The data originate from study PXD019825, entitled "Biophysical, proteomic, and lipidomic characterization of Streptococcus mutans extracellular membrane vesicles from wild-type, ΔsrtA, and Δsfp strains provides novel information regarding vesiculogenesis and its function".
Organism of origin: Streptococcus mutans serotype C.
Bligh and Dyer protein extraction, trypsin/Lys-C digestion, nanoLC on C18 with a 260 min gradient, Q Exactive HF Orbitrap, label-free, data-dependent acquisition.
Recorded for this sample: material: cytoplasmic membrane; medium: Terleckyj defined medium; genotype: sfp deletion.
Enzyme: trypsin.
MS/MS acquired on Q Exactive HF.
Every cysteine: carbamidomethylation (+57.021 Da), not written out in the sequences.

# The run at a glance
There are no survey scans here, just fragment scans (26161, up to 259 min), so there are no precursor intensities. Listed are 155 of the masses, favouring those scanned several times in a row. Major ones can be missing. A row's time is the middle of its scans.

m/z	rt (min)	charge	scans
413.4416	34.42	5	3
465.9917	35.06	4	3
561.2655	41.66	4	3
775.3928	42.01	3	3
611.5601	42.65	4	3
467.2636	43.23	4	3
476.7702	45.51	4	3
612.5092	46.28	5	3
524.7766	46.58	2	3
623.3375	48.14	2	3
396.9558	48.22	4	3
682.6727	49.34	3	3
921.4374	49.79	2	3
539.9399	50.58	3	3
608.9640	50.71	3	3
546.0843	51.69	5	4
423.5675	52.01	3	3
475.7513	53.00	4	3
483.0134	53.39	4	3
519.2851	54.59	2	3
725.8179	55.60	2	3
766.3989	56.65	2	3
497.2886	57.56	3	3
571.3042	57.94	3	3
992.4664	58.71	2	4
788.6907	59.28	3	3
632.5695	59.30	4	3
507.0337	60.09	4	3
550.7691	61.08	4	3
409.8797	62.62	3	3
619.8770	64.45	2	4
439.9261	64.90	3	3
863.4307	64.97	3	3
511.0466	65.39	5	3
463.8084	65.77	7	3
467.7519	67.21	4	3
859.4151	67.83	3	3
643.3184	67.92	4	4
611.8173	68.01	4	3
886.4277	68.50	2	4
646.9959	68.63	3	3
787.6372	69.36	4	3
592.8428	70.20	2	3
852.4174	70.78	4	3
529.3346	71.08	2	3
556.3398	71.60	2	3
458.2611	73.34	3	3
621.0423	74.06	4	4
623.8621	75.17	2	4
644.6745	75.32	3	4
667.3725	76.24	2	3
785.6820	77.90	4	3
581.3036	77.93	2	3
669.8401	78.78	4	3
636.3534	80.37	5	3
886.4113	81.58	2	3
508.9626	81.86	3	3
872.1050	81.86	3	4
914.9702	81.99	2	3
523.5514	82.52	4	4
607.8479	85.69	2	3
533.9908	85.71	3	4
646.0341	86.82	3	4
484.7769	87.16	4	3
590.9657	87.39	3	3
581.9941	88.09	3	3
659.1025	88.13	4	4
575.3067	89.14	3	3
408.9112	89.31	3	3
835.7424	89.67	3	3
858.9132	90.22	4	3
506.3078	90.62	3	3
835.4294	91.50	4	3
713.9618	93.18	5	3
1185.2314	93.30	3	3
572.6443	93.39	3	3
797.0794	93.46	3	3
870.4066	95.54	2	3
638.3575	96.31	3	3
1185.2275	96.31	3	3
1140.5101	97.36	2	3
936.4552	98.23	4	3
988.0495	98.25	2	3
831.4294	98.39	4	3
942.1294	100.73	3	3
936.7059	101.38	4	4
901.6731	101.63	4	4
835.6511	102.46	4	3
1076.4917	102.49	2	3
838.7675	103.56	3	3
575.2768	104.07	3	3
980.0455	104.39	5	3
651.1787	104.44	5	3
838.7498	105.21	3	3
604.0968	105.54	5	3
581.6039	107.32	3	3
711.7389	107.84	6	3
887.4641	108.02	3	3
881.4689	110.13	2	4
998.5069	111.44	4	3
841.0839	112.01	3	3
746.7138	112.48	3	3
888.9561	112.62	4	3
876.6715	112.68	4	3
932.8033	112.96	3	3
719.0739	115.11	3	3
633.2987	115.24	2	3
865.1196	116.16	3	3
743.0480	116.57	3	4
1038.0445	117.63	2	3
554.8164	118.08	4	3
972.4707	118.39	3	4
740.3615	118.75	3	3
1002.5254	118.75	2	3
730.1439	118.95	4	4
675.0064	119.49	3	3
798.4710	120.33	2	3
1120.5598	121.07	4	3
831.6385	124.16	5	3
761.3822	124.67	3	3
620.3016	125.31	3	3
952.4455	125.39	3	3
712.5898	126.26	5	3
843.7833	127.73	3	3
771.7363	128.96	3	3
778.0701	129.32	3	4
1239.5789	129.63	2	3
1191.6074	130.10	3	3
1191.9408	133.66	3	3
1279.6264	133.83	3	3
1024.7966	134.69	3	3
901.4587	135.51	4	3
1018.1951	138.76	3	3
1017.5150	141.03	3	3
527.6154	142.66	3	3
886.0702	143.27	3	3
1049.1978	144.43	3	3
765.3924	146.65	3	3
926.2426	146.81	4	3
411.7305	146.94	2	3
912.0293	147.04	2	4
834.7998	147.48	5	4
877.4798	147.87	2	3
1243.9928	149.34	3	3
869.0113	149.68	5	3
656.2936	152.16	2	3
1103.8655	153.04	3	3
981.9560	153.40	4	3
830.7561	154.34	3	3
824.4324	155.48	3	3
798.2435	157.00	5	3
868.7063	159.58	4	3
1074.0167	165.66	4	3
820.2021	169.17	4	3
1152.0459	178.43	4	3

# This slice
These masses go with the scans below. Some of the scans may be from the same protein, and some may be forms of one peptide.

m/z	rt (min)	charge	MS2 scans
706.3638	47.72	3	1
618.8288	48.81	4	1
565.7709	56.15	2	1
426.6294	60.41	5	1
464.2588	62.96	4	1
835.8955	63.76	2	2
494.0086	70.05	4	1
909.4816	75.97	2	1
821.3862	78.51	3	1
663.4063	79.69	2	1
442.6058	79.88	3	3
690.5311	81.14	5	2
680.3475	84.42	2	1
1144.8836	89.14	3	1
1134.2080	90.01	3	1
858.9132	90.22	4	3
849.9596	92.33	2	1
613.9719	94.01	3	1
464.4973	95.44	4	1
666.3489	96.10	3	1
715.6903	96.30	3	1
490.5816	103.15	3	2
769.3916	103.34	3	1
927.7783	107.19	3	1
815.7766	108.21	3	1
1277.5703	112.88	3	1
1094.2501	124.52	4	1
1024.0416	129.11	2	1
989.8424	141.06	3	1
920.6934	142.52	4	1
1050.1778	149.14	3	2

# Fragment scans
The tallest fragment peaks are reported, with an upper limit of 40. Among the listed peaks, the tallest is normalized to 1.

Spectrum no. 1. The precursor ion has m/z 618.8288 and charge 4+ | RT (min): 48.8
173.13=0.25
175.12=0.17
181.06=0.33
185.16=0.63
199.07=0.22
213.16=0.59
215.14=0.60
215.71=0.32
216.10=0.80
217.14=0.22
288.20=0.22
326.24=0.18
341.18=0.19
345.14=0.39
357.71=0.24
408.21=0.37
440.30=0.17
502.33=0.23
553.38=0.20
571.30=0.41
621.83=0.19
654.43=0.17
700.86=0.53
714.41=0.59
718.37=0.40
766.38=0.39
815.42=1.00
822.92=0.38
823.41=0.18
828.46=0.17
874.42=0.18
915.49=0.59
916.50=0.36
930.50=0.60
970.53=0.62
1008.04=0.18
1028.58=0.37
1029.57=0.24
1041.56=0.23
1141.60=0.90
Possible identities:
1. SQEISSGLDKGQTIISNPDKNLK - 90%
From: Efflux RND transporter periplasmic adaptor subunit (IGS65_003825, A0AAX1K4G5)
Assignments:
- 502.33: y4
- 714.41: y6
- 357.71: y6++
- 828.46: y7
- 915.49: y8
- 1028.58: y9
- 1008.04: y19++
- 216.10: b2
- 345.14: b3
- 822.92: b16++
- 199.07: b2-NH3
- 341.18: int. PDK
Likely also present: RIAVLTSGGDAPGMNAAVR (3+), giving y1 175.12, b4 440.30, b5 553.38, b6 654.43, y7 718.37, y8 815.42, b10 970.53

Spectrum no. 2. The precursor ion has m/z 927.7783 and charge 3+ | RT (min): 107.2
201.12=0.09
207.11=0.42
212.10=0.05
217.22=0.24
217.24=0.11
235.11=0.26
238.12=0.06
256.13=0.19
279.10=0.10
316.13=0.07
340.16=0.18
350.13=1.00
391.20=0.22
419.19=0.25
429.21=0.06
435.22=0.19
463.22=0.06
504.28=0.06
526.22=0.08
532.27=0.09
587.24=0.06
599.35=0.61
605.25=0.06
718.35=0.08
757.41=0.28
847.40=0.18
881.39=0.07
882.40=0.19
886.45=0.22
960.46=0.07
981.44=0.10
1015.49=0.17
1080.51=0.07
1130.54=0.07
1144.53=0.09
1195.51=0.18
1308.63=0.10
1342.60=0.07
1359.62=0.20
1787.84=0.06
Possible identities:
1. AYDIPSAYIWEINTEEEGTPNQIK - 99%
From: Metal ABC transporter substrate-binding lipoprotein SloC (sloC, Q9KIJ3)
Assignments:
- 599.35: y5
- 757.41: y7
- 886.45: y8
- 1015.49: y9
- 1144.53: y10
- 1359.62: y12
- 1787.84: y15
- 235.11: b2
- 350.13: b3
- 463.22: b4
- 718.35: b7
- 881.39: b8
- 435.22: y8-NH3++
- 1342.60: y12-NH3
- 207.11: a2
- 212.10: int. PN
- 238.12: int. PSA-H2O
- 256.13: int. PSA
- 279.10: int. YD
- 316.13: int. WE
- 340.16: int. PNQ
- 419.19: int. PSAY
- 429.21: int. IWE
- 532.27: int. PSAYI

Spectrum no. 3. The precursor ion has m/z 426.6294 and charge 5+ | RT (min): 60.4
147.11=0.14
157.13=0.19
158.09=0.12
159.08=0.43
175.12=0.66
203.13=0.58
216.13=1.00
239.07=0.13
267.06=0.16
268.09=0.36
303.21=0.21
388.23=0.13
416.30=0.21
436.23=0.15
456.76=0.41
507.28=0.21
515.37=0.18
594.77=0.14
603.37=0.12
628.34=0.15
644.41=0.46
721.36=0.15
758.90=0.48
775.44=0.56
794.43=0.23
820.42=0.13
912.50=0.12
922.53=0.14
Possible identities:
1. NADAIKFNELTHMEVLKR - 99%
From: Uridylate kinase (pyrH, Q8DSY1)
Assignments:
- 175.12: y1
- 303.21: y2
- 416.30: y3
- 515.37: y4
- 644.41: y5
- 775.44: y6
- 388.23: y6++
- 912.50: y7
- 456.76: y7++
- 507.28: y8++
- 628.34: y10++
- 758.90: y12++
- 158.09: a2

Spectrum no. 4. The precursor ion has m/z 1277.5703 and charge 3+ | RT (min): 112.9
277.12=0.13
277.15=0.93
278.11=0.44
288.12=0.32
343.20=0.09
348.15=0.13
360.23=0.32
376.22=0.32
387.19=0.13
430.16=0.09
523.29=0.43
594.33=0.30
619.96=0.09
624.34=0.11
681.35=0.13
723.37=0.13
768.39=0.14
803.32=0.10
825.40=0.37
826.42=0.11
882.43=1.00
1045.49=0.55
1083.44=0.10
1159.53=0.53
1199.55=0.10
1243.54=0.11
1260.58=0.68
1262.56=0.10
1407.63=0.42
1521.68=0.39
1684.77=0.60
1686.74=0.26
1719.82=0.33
Possible identities: unknown
Seems to contain ions of: YLVFEASTGTENYQGEDQIYNFTNYGGSSAYNVK (3+), giving b2 277.15, y3 360.23, b3 376.22, b4 523.29, y5 594.33, y6 681.35, b6 723.37, y7 768.39, y9 882.43, y10 1045.49, y12 1260.58

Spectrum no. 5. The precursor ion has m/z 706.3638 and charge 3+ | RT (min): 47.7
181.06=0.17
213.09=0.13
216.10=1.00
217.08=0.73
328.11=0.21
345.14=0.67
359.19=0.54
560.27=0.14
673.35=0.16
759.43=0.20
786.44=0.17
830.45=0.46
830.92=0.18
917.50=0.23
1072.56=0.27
Compared with scan 1, this peptide measures about 355.22 Da lighter. Recurring here: scan 1's b2 and b3. Moved by the same mass, divided by the ion's charge: scan 1's y6 to 359.19 (y3 here), y8 to 560.27 (y5 here), y9 to 673.35 (y6 here), y19++ to 830.45 (y16++ here).
Possible identities:
1. SQEISSGLDKGQTIISNPDK - 90%
From: Efflux RND transporter periplasmic adaptor subunit (IGS65_003825, A0AAX1K4G5)
Assignments:
- 359.19: y3
- 560.27: y5
- 673.35: y6
- 786.44: y7
- 1072.56: y10
- 830.45: y16++
- 216.10: b2
- 345.14: b3
- 328.11: b3-NH3
- 213.09: int. PD

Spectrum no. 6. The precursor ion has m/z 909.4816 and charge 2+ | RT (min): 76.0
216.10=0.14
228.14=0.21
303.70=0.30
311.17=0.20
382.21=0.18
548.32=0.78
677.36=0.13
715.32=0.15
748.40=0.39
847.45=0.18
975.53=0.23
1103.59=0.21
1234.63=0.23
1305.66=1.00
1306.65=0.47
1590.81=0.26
Possible identities:
1. VQTAIAMQQVAEPYIR - 99%
From: Uridylate kinase (pyrH, Q8DSY1)
Assignments:
- 548.32: y4
- 677.36: y5
- 748.40: y6
- 975.53: y8
- 1103.59: y9
- 1234.63: y10
- 1305.66: y11
- 228.14: b2
- 311.17: b3-H2O
- 382.21: b4-H2O

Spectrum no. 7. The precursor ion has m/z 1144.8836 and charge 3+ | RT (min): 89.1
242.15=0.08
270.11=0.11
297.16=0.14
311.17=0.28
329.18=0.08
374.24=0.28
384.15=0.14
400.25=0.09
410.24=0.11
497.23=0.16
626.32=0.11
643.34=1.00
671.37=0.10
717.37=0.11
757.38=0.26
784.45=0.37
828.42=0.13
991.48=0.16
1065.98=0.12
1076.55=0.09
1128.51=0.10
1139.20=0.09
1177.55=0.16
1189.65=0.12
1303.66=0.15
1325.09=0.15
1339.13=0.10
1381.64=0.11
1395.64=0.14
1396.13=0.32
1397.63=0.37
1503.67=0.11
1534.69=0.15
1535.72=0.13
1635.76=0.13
Possible identities:
1. AGISVDKLYELNPEHMTHGYWYANPGDNIK - 99%
From: LysM peptidoglycan-binding domain-containing protein (IGS65_004570, A0AAX1K4R4)
Assignments:
- 374.24: y3
- 643.34: y6
- 757.38: y7
- 828.42: y8
- 991.48: y9
- 1177.55: y10
- 1397.63: y12
- 1534.69: y13
- 1635.76: y14
- 1325.09: y22++
- 1381.64: y23++
- 242.15: b3
- 329.18: b4
- 671.37: b7
- 784.45: b8
- 1076.55: b10
- 1189.65: b11
- 1395.64: b24++
- 626.32: y6-NH3
- 311.17: b4-H2O
- 410.24: b5-H2O
- 1139.20: parent-NH3+++
- 270.11: int. PGD
- 384.15: int. NPGD
- 497.23: int. PGDNI

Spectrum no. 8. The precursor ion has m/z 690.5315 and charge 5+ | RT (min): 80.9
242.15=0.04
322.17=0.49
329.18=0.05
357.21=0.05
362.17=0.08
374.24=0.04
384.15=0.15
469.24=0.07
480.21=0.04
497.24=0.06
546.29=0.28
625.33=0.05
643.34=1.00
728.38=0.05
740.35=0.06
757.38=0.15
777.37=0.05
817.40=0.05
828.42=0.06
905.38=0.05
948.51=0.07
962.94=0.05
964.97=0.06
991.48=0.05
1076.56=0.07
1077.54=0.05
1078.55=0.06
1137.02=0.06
Against scan 7, this peptide measures about 15.99 Da heavier. Recurring here: that scan's b3, b4, b10, y3, y6, y7, y8 and y9.
Possible identities:
1. AGISVDKLYELNPEHM(+15.99)THGYWYANPGDNIK - 90%
From: LysM peptidoglycan-binding domain-containing protein (IGS65_004570, A0AAX1K4R4)
Assignments:
- 374.24: y3
- 546.29: y5
- 643.34: y6
- 322.17: y6++
- 757.38: y7
- 828.42: y8
- 991.48: y9
- 242.15: b3
- 329.18: b4
- 1076.56: b10
- 357.21: y3-NH3
- 625.33: y6-H2O
- 740.35: y7-NH3
- 384.15: int. NPGD
- 497.24: int. PGDNI

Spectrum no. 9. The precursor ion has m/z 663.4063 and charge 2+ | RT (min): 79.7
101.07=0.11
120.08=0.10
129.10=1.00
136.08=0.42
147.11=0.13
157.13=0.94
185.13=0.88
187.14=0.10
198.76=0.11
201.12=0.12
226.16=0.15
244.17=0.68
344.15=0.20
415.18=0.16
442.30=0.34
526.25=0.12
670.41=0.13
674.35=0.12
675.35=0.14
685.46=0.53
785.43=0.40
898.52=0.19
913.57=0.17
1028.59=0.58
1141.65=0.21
Possible identities:
1. LALDDISLKLPK - 99%
From: ABC transporter ATP-binding protein (IGS65_002335, A0AAX1K3Q0)
Assignments:
- 147.11: y1
- 244.17: y2
- 685.46: y6
- 913.57: y8
- 1028.59: y9
- 185.13: b2
- 129.10: y1-H2O
- 226.16: y2-H2O
- 157.13: a2
- 201.12: int. IS
- 344.15: int. LDD
- 415.18: int. ALDD
- 442.30: int. ISLK

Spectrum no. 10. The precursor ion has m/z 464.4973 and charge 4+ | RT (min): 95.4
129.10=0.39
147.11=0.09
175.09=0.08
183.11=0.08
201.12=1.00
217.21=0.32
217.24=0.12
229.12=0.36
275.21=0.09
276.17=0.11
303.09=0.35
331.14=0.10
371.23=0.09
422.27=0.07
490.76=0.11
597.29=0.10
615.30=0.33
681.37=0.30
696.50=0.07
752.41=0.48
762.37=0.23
Possible identities:
1. KEIEDFIDLAMQFKK - 99%
From: Ornithine carbamoyltransferase (argF, Q8DVC9)
Assignments:
- 147.11: y1
- 275.21: y2
- 422.27: y3
- 681.37: y5
- 752.41: y6
- 490.76: y8++
- 371.23: b3
- 615.30: b5
- 762.37: b6
- 129.10: y1-H2O
- 597.29: b5-H2O
- 331.14: int. AMQ

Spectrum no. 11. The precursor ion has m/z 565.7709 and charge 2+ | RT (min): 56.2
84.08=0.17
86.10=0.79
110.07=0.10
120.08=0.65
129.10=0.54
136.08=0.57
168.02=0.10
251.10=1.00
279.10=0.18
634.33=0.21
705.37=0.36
Possible identities:
1. DYFAVSDSVK - 90%
From: Metal ABC transporter substrate-binding lipoprotein SloC (sloC, Q9KIJ3)
Assignments:
- 634.33: y6
- 705.37: y7
- 279.10: b2
- 129.10: y1-H2O
- 251.10: a2
- 84.08: imm K-NH3
- 120.08: imm F
- 136.08: imm Y

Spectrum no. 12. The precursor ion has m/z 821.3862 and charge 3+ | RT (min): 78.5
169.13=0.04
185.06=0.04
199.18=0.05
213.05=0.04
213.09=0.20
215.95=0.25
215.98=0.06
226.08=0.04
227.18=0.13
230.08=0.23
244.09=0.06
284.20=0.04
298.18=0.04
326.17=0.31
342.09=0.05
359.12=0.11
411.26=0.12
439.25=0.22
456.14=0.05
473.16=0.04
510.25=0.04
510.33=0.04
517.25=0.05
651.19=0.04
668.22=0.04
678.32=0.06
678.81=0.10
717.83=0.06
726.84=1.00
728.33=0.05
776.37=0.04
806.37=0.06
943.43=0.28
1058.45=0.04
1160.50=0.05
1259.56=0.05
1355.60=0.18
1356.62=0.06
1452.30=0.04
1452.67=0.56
Possible identities:
1. DNENPDILVPPVTDHGTMPNMR - 90%
From: Oxalate decarboxylase family bicupin (IGS65_008370, A0AAX1K1N7)
Assignments:
- 517.25: y4
- 806.37: y7
- 943.43: y8
- 1058.45: y9
- 1355.60: y12
- 678.32: y12++
- 1452.67: y13
- 726.84: y13++
- 776.37: y14++
- 230.08: b2
- 359.12: b3
- 473.16: b4
- 717.83: y13-H2O++
- 213.05: b2-NH3
- 342.09: b3-NH3
- 456.14: b4-NH3
- 668.22: b6-NH3
- 199.18: int. IL-CO
- 213.09: int. PD
- 226.08: int. NE-H2O
- 227.18: int. IL
- 244.09: int. NE
- 298.18: int. PVT
- 326.17: int. PDI
- 439.25: int. PDIL
- 510.25: int. PPVTD
- 678.81: y12++ 13C

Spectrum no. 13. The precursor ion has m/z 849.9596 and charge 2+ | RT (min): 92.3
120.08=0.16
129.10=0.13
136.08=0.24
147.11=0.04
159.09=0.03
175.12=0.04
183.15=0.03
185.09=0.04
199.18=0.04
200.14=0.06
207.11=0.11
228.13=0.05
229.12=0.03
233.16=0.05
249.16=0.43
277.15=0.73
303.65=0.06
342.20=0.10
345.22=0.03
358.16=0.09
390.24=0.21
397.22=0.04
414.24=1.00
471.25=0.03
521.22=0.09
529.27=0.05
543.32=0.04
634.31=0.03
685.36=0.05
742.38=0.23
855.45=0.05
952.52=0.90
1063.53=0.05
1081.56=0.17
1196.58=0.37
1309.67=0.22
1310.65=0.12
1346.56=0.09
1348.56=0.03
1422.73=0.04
Possible identities:
1. LYILDEPIGGVDPAAR - 99%
From: ABC transporter ATP-binding protein (IGS65_002335, A0AAX1K3Q0)
Assignments:
- 175.12: y1
- 414.24: y4
- 529.27: y5
- 685.36: y7
- 742.38: y8
- 855.45: y9
- 952.52: y10
- 1081.56: y11
- 1196.58: y12
- 1309.67: y13
- 1422.73: y14
- 277.15: b2
- 390.24: b3
- 397.22: y4-NH3
- 1063.53: y11-H2O
- 249.16: a2
- 228.13: int. IGG
- 229.12: int. LD
- 342.20: int. ILD
- 358.16: int. LDE
- 471.25: int. ILDE
- 136.08: imm Y

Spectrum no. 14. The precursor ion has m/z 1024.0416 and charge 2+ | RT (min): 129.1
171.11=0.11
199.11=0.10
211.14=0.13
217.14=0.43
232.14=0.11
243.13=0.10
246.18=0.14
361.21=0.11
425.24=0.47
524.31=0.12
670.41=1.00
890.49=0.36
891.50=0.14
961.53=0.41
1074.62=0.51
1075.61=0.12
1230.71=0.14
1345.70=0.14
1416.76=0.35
Possible identities:
1. VQTAIAM(+15.99)QQVAEPYIRGR - 60%
From: Uridylate kinase (pyrH, Q8DSY1), if the peptide is right
Assignments:
- 232.14: y2
- 890.49: y7
- 961.53: y8

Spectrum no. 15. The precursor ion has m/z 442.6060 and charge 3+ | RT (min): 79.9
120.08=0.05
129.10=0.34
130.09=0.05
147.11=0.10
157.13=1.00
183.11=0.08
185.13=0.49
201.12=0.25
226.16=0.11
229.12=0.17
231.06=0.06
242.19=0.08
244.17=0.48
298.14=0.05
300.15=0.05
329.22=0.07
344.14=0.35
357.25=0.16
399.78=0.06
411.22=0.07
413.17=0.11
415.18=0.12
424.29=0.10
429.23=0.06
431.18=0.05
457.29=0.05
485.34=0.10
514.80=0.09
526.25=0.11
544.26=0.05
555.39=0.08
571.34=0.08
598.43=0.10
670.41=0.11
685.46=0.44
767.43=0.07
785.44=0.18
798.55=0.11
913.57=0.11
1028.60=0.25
The same neutral mass as scan 9, at another charge and at about the same time. Recurring here: that scan's b2, y1, y2, y6, y8 and y9.
Possible identities:
1. LALDDISLKLPK - 99%
From: ABC transporter ATP-binding protein (IGS65_002335, A0AAX1K3Q0)
Assignments:
- 147.11: y1
- 244.17: y2
- 357.25: y3
- 485.34: y4
- 598.43: y5
- 685.46: y6
- 798.55: y7
- 399.78: y7++
- 913.57: y8
- 457.29: y8++
- 1028.60: y9
- 514.80: y9++
- 571.34: y10++
- 185.13: b2
- 129.10: y1-H2O
- 130.09: y1-NH3
- 226.16: y2-H2O
- 157.13: a2
- 183.11: int. IS-H2O
- 201.12: int. IS
- 229.12: int. LD
- 231.06: int. DD
- 242.19: int. LK
- 300.15: int. ALD
- 329.22: int. SLK
- 344.14: int. LDD
- 415.18: int. ALDD
- 429.23: int. DISL
- 431.18: int. DDIS

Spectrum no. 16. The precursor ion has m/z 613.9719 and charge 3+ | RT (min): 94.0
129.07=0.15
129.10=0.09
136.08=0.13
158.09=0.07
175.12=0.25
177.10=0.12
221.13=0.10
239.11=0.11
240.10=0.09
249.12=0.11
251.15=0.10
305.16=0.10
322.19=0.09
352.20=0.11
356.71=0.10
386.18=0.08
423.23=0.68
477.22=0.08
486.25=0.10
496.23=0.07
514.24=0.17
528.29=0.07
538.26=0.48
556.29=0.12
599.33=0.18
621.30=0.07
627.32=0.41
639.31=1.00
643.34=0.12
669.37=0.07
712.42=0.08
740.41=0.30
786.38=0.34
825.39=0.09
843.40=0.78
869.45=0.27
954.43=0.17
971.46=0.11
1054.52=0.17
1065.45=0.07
Possible identities:
1. AGFTHLLEQGFTDTFR - 99%
From: Exodeoxyribonuclease (smnA, Q9AIV4)
Assignments:
- 175.12: y1
- 322.19: y2
- 423.23: y3
- 538.26: y4
- 639.31: y5
- 786.38: y6
- 843.40: y7
- 971.46: y8
- 129.07: b2
- 514.24: b5
- 627.32: b6
- 740.41: b7
- 869.45: b8
- 1054.52: b10
- 158.09: y1-NH3
- 305.16: y2-NH3
- 621.30: y5-H2O
- 825.39: y7-H2O
- 954.43: y8-NH3
- 477.22: y8-H2O++
- 496.23: b5-H2O
- 599.33: a6
- 712.42: a7
- 221.13: int. FT-CO
- 239.11: int. TH
- 249.12: int. FT
- 251.15: int. HL
- 352.20: int. THL
- 386.18: int. FTH

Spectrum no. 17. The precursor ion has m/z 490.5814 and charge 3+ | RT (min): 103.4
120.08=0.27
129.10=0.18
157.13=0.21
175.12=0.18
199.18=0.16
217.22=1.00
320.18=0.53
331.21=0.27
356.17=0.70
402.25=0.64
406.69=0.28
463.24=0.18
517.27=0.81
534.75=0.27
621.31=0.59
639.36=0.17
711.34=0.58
Possible identities:
1. FEDLTLAYLGDGR - 60%
From: Ornithine carbamoyltransferase (argF, Q8DVC9), if the peptide is right
Assignments:
- 175.12: y1
- 517.27: y5
- 120.08: imm F

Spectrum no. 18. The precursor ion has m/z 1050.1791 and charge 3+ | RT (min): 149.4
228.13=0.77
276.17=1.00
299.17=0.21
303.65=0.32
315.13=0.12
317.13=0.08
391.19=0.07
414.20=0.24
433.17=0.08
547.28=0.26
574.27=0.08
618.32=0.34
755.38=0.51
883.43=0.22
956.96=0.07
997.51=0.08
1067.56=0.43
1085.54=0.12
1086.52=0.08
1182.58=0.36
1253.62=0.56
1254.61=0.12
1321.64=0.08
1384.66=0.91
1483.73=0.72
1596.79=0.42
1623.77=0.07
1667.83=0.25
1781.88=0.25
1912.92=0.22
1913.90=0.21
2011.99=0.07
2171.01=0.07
Possible identities:
1. VQADYTGMLGTVMNALVMADALQHAGVDTR - 99%
From: Uridylate kinase (pyrH, Q8DSY1)
Assignments:
- 276.17: y2
- 391.19: y3
- 547.28: y5
- 618.32: y6
- 755.38: y7
- 883.43: y8
- 1067.56: y10
- 1182.58: y11
- 1253.62: y12
- 1384.66: y13
- 1483.73: y14
- 1596.79: y15
- 1667.83: y16
- 1781.88: y17
- 1912.92: y18
- 956.96: y18++
- 2011.99: y19
- 1085.54: y21++
- 228.13: b2
- 299.17: b3
- 414.20: b4
- 997.51: y19-H2O++
- 1321.64: b26-NH3++
- 315.13: int. QAD
- 317.13: int. MNA

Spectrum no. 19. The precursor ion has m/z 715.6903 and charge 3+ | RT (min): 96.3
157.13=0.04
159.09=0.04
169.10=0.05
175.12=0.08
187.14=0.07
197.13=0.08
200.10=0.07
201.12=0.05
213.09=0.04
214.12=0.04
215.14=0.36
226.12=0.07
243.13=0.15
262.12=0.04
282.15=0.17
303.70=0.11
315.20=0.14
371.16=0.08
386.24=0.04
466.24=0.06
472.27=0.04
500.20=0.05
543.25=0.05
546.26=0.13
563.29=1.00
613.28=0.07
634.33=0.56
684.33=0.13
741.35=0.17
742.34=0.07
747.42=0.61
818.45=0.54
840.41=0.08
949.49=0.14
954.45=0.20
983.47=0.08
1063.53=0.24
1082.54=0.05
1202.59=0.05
Possible identities:
1. ELPASDELAGVNMALAPGAYR - 99%
From: Oxalate decarboxylase family bicupin (IGS65_008370, A0AAX1K1N7)
Assignments:
- 175.12: y1
- 466.24: y4
- 563.29: y5
- 282.15: y5++
- 634.33: y6
- 747.42: y7
- 818.45: y8
- 949.49: y9
- 1063.53: y10
- 243.13: b2
- 613.28: b6
- 983.47: b10
- 1082.54: b11
- 546.26: y5-NH3
- 1202.59: y12-NH3
- 215.14: a2
- 169.10: int. PA
- 214.12: int. VN
- 226.12: int. APG
- 371.16: int. PASD
- 500.20: int. PASDE

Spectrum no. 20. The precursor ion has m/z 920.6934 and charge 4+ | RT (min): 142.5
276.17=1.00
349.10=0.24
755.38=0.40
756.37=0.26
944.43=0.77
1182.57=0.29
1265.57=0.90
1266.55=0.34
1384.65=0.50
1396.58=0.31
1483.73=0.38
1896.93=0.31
Possible identities:
1. AGMDRVQADYTGMLGTVMNALVMADALQHAGVDTR selected as M+1 - 55%
From: Uridylate kinase (pyrH, Q8DSY1), if the peptide is right
Assignments:
- 276.17: y2
- 755.38: y7
- 1182.57: y11
- 1384.65: y13
- 1483.73: y14
- 944.43: b9
- 1265.57: b12
- 1396.58: b13

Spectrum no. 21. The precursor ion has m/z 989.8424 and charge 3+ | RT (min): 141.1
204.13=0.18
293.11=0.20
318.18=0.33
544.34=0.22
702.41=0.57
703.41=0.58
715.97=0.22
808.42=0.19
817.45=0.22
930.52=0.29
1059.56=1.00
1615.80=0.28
Possible identities:
1. TTLFNLLTGVYEPSEGSVELDGTLLNGK - 90%
From: ABC transporter ATP-binding protein (IGS65_000435, A0AAX1K376)
Assignments:
- 204.13: y2
- 318.18: y3
- 544.34: y5
- 702.41: y7
- 930.52: y9
- 1059.56: y10
- 1615.80: y16
- 293.11: int. YE

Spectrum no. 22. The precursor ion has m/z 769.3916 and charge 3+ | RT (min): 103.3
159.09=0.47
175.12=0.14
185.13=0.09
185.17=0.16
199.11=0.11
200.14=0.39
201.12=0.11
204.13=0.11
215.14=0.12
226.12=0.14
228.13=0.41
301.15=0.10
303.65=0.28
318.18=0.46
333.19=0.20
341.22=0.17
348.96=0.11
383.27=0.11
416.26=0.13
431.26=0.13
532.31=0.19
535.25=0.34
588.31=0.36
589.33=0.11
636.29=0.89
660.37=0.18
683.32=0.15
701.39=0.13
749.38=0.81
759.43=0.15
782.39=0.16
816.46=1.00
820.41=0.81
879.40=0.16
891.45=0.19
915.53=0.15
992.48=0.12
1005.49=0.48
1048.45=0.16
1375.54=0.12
Possible identities:
1. MKLISWNIDSLNAALTSDSAR - 90%
From: Exodeoxyribonuclease (smnA, Q9AIV4)
Assignments:
- 175.12: y1
- 333.19: y3
- 535.25: y5
- 636.29: y6
- 749.38: y7
- 820.41: y8
- 891.45: y9
- 1005.49: y10
- 759.43: b6
- 185.13: int. AL
- 200.14: int. NI-CO
- 201.12: int. IS
- 215.14: int. LT
- 228.13: int. NI
- 159.09: imm W
Likely also present: FANDKNGDWYYLNSDGIALVGVQTINGK (4+), giving y2 204.13, y3 318.18, y4 431.26, y5 532.31, y6 660.37, y8 816.46, y9 915.53, b9 1048.45

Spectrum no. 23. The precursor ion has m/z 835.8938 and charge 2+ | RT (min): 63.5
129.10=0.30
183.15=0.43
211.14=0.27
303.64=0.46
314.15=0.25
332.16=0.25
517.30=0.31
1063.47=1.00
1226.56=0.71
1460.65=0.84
Possible identities:
1. LPSFYSNETDLQEK - 60%
From: ABC transporter ATP-binding protein (IGS65_000435, A0AAX1K376), if the peptide is right
Assignments:
- 517.30: y4
- 1226.56: y10
- 1460.65: y12
- 211.14: b2
- 129.10: y1-H2O
- 183.15: a2
- 314.15: int. PSF-H2O
- 332.16: int. PSF

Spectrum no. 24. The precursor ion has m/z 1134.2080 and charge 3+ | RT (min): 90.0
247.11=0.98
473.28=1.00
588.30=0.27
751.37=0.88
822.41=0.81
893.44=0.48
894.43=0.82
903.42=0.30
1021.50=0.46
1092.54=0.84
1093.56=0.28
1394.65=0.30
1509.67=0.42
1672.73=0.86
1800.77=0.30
Possible identities:
1. VM(+15.99)VSAGDQVTAGQQLVQYDNSTAQAAYDQAVR - 90%
From: Efflux RND transporter periplasmic adaptor subunit (IGS65_003825, A0AAX1K4G5)
Assignments:
- 473.28: y4
- 588.30: y5
- 751.37: y6
- 822.41: y7
- 893.44: y8
- 1021.50: y9
- 1092.54: y10
- 1394.65: y13
- 1509.67: y14
- 1672.73: y15
- 247.11: b2
- 903.42: b9

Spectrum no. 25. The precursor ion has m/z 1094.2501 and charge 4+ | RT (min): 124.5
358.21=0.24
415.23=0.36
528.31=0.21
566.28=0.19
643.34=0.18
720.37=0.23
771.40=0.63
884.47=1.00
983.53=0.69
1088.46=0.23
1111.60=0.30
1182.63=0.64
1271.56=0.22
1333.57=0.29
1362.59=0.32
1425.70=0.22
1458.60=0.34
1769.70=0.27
Possible identities:
1. RLPHTDYEEAMDYFKEYFEEAGPENEAQVIQDLGNPK selected as M+1 - 55%
2. RLPHTDYEEAMDYFKEYFEEAGPEN(+0.98)EAQVIQDLGNPK - 30%
The extra dalton could be deamidation or an isotope peak.
From: DUF1700 domain-containing protein (IGS65_000255, A0AAX1K2G3)
Assignments (best match):
- 358.21: y3
- 415.23: y4
- 528.31: y5
- 643.34: y6
- 771.40: y7
- 884.47: y8
- 983.53: y9
- 1111.60: y10
- 1182.63: y11
- 1425.70: y13
- 720.37: b6
- 1458.60: b12

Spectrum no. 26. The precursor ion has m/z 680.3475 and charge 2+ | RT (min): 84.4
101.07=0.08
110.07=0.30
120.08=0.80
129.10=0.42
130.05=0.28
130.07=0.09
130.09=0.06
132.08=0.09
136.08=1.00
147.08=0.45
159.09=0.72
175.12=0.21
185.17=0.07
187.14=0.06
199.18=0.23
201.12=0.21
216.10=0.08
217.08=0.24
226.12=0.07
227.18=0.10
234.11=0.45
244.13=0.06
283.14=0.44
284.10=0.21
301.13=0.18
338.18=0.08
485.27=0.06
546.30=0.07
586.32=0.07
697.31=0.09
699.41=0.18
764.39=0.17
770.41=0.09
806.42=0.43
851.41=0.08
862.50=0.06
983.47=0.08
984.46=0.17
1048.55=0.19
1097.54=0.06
Possible identities:
1. WNIDKIADGLSQ - 90%
From: Metal ABC transporter substrate-binding lipoprotein SloC (sloC, Q9KIJ3) (or a close relative)
Assignments:
- 147.08: y1
- 234.11: y2
- 301.13: b2
- 770.41: b6
- 130.05: y1-NH3
- 216.10: y2-H2O
- 217.08: y2-NH3
- 284.10: b2-NH3
- 101.07: imm Q
- 159.09: imm W

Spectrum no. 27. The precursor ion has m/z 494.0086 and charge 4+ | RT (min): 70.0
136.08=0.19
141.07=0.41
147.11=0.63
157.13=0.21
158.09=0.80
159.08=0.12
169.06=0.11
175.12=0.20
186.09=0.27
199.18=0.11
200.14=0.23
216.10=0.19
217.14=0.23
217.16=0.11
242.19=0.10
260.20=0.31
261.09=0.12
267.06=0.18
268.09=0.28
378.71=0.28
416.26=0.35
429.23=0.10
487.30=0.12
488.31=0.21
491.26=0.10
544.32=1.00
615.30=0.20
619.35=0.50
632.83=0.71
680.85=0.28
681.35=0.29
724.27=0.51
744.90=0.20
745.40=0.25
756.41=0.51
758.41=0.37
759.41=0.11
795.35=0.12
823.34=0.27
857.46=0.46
Compared with scan 3, this peptide measures about 156.11 Da lighter. Shifted by that mass: scan 3's y2 to 147.11 (y1 here), y3 to 260.20 (y2 here), y5 to 488.31 (y4 here), y6 to 619.35 (y5 here), y7 to 756.41 (y6 here).
Possible identities:
1. NADAIKFNELTHMEVLK - 99%
From: Uridylate kinase (pyrH, Q8DSY1)
Assignments:
- 147.11: y1
- 260.20: y2
- 488.31: y4
- 619.35: y5
- 756.41: y6
- 378.71: y6++
- 857.46: y7
- 429.23: y7++
- 680.85: y11++
- 744.90: y12++
- 186.09: b2
- 242.19: y2-H2O
- 169.06: b2-NH3
- 158.09: a2
- 681.35: y11++ 13C
- 745.40: y12++ 13C

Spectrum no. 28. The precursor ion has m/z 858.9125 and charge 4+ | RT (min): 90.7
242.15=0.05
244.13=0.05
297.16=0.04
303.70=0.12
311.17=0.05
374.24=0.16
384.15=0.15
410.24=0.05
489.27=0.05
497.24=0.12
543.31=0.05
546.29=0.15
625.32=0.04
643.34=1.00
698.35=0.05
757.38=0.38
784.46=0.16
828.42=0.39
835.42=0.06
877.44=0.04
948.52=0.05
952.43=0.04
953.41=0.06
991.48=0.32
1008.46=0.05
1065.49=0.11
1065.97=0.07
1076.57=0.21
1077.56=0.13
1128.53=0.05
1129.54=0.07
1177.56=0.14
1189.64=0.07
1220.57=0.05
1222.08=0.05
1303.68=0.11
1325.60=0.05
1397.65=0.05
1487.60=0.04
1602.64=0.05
The same neutral mass as scan 7, in a different charge state, but 2 min later. Shared peaks include that scan's b11, y3, y6, y7, y8, y9, y10 and y12.
Possible identities:
1. AGISVDKLYELNPEHMTHGYWYANPGDNIK - 99%
From: LysM peptidoglycan-binding domain-containing protein (IGS65_004570, A0AAX1K4R4)
Assignments:
- 374.24: y3
- 489.27: y4
- 546.29: y5
- 643.34: y6
- 757.38: y7
- 828.42: y8
- 991.48: y9
- 1177.56: y10
- 1397.65: y12
- 952.43: y16++
- 1065.49: y18++
- 242.15: b3
- 784.46: b8
- 1076.57: b10
- 1189.64: b11
- 1303.68: b12
- 698.35: b19+++
- 1128.53: b20++
- 625.32: y6-H2O
- 311.17: b4-H2O
- 410.24: b5-H2O
- 244.13: int. DK
- 384.15: int. NPGD
- 497.24: int. PGDNI

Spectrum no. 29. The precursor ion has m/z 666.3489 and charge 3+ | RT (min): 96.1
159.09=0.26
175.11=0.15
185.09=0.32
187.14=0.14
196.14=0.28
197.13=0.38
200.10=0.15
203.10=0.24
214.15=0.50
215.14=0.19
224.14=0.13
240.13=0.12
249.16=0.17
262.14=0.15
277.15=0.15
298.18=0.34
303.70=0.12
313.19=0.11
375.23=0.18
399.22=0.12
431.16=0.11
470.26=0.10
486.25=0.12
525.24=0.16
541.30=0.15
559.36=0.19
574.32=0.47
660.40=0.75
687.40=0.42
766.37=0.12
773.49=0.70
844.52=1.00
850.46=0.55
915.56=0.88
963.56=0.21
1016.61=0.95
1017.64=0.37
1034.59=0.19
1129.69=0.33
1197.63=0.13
Possible identities:
1. QIWDEKYAIYLAQLDK - 99%
From: Exodeoxyribonuclease (smnA, Q9AIV4)
Assignments:
- 262.14: y2
- 375.23: y3
- 574.32: y5
- 687.40: y6
- 850.46: y7
- 963.56: y8
- 1034.59: y9
- 1197.63: y10
- 486.25: y4-NH3
- 224.14: b2-H2O
- 525.24: b4-H2O
- 214.15: a2
- 313.19: int. LAQ
- 431.16: int. WDE
- 159.09: imm W
Likely also present: TTLTAAITTVLAR (2+), giving b2 203.10, y6 660.40, y7 773.49, y8 844.52, y9 915.56, y10 1016.61, y11 1129.69

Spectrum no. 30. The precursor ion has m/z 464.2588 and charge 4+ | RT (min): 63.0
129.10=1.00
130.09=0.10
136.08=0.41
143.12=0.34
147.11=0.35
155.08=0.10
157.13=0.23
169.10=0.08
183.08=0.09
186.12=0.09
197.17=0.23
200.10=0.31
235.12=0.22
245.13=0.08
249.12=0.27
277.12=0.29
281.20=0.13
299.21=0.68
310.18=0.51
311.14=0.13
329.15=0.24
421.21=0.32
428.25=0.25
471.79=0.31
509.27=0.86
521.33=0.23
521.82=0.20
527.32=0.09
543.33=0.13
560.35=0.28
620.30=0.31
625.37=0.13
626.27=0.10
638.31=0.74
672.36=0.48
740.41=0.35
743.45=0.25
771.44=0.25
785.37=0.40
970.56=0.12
Possible identities:
1. KGLPFKEGLVFEAQYK - 99%
From: Catabolite control protein A (ccpA, O07329)
Assignments:
- 147.11: y1
- 310.18: y2
- 509.27: y4
- 638.31: y5
- 785.37: y6
- 186.12: b2
- 299.21: b3
- 543.33: b5
- 970.56: b9
- 129.10: y1-H2O
- 130.09: y1-NH3
- 421.21: y3-NH3
- 620.30: y5-H2O
- 169.10: b2-NH3
- 281.20: b3-H2O
- 200.10: int. AQ
- 245.13: int. PF
- 249.12: int. FE-CO
- 277.12: int. FE
- 311.14: int. EAQ-H2O
- 329.15: int. EAQ
- 428.25: int. KEGL
- 136.08: imm Y

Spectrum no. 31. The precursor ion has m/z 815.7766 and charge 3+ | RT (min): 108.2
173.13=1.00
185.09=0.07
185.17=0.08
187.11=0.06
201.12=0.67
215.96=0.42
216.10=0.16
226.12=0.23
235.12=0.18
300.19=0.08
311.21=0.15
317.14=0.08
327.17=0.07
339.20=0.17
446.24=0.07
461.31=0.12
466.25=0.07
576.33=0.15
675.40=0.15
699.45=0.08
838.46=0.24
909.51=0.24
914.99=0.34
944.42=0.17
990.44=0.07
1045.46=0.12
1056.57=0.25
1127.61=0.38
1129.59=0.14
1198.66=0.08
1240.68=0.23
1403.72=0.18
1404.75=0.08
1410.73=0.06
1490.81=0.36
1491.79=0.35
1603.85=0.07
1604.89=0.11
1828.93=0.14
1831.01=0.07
Possible identities:
1. SIVSQTPGAISYLAFAYVDKSVK selected as M+1 - 98%
From: Phosphate-binding protein (IGS65_002585, A0AAX1K3K2)
Assignments:
- 461.31: y4
- 576.33: y5
- 675.40: y6
- 838.46: y7
- 909.51: y8
- 1056.57: y9
- 1127.61: y10
- 1240.68: y11
- 1490.81: y13
- 1603.85: y14
- 914.99: y17++
- 201.12: b2
- 300.19: b3
- 173.13: a2
- 187.11: int. VS
- 216.10: int. SQ
- 226.12: int. PGA
- 317.14: int. SQT
- 327.17: int. QTP
- 339.20: int. PGAI

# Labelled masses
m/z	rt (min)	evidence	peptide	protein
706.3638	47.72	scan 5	SQEISSGLDKGQTIISNPDK	Efflux RND transporter periplasmic adaptor subunit (A0AAX1K4G5)
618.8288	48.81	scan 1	SQEISSGLDKGQTIISNPDKNLK	Efflux RND transporter periplasmic adaptor subunit (A0AAX1K4G5)
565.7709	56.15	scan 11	DYFAVSDSVK	sloC
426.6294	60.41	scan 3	NADAIKFNELTHMEVLKR	pyrH
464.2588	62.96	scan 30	KGLPFKEGLVFEAQYK	ccpA
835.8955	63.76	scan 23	LPSFYSNETDLQEK (uncertain)	ABC transporter ATP-binding protein (A0AAX1K376), if the peptide is right
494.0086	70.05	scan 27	NADAIKFNELTHMEVLK	pyrH
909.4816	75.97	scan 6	VQTAIAMQQVAEPYIR	pyrH
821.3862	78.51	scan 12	DNENPDILVPPVTDHGTMPNMR	Oxalate decarboxylase family bicupin (A0AAX1K1N7)
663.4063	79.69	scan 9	LALDDISLKLPK	ABC transporter ATP-binding protein (A0AAX1K3Q0)
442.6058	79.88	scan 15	LALDDISLKLPK	ABC transporter ATP-binding protein (A0AAX1K3Q0)
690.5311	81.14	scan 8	AGISVDKLYELNPEHM(+15.99)THGYWYANPGDNIK	LysM peptidoglycan-binding domain-containing protein (A0AAX1K4R4)
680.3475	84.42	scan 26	WNIDKIADGLSQ	sloC (or a close relative)
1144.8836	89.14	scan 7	AGISVDKLYELNPEHMTHGYWYANPGDNIK	LysM peptidoglycan-binding domain-containing protein (A0AAX1K4R4)
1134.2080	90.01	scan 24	VM(+15.99)VSAGDQVTAGQQLVQYDNSTAQAAYDQAVR	Efflux RND transporter periplasmic adaptor subunit (A0AAX1K4G5)
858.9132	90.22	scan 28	AGISVDKLYELNPEHMTHGYWYANPGDNIK	LysM peptidoglycan-binding domain-containing protein (A0AAX1K4R4)
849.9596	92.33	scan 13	LYILDEPIGGVDPAAR	ABC transporter ATP-binding protein (A0AAX1K3Q0)
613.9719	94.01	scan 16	AGFTHLLEQGFTDTFR	smnA
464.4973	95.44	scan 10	KEIEDFIDLAMQFKK	argF
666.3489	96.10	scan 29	QIWDEKYAIYLAQLDK	smnA
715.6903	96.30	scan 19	ELPASDELAGVNMALAPGAYR	Oxalate decarboxylase family bicupin (A0AAX1K1N7)
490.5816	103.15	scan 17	FEDLTLAYLGDGR (uncertain)	argF, if the peptide is right
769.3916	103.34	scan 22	MKLISWNIDSLNAALTSDSAR	smnA
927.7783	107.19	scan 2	AYDIPSAYIWEINTEEEGTPNQIK	sloC
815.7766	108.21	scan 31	SIVSQTPGAISYLAFAYVDKSVK selected as M+1	Phosphate-binding protein (A0AAX1K3K2)
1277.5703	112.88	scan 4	unlabelled	-
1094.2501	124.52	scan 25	RLPHTDYEEAMDYFKEYFEEAGPENEAQVIQDLGNPK selected as M+1 (uncertain)	DUF1700 domain-containing protein (A0AAX1K2G3)
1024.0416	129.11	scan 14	VQTAIAM(+15.99)QQVAEPYIRGR (uncertain)	pyrH, if the peptide is right
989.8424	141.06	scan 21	TTLFNLLTGVYEPSEGSVELDGTLLNGK	ABC transporter ATP-binding protein (A0AAX1K376)
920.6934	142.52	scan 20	AGMDRVQADYTGMLGTVMNALVMADALQHAGVDTR selected as M+1 (uncertain)	pyrH, if the peptide is right
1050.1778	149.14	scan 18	VQADYTGMLGTVMNALVMADALQHAGVDTR	pyrH

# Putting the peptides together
- Scans 1, 5 and 24: 3 peptides of Efflux RND transporter periplasmic adaptor subunit (IGS65_003825, A0AAX1K4G5). These scans cover residues 88-119 and 395-417 of its 433 residues.
- Scans 2, 11 and 26: 3 peptides of Metal ABC transporter substrate-binding lipoprotein SloC (sloC, Q9KIJ3). These scans cover residues 111-120, 211-234 and 295-306 of its 306 residues. 1 of the peptides could also come from a close relative.
- Scans 3, 6, 18 and 27: 4 peptides of Uridylate kinase (pyrH, Q8DSY1). These scans cover residues 71-116 and 176-193 of its 245 residues. Scans 14 and 20 may belong here too.
- Scans 9, 13 and 15: 2 peptides of ABC transporter ATP-binding protein (IGS65_002335, A0AAX1K3Q0). These scans cover residues 21-32 and 151-166 of its 235 residues.
- Scans 12 and 19: 2 peptides of Oxalate decarboxylase family bicupin (IGS65_008370, A0AAX1K1N7). These scans cover residues 29-50 and 73-93 of its 394 residues.
- Scans 16, 22 and 29: 3 peptides of Exodeoxyribonuclease (smnA, Q9AIV4). These scans cover residues 1-21, 143-158 and 195-210 of its 275 residues.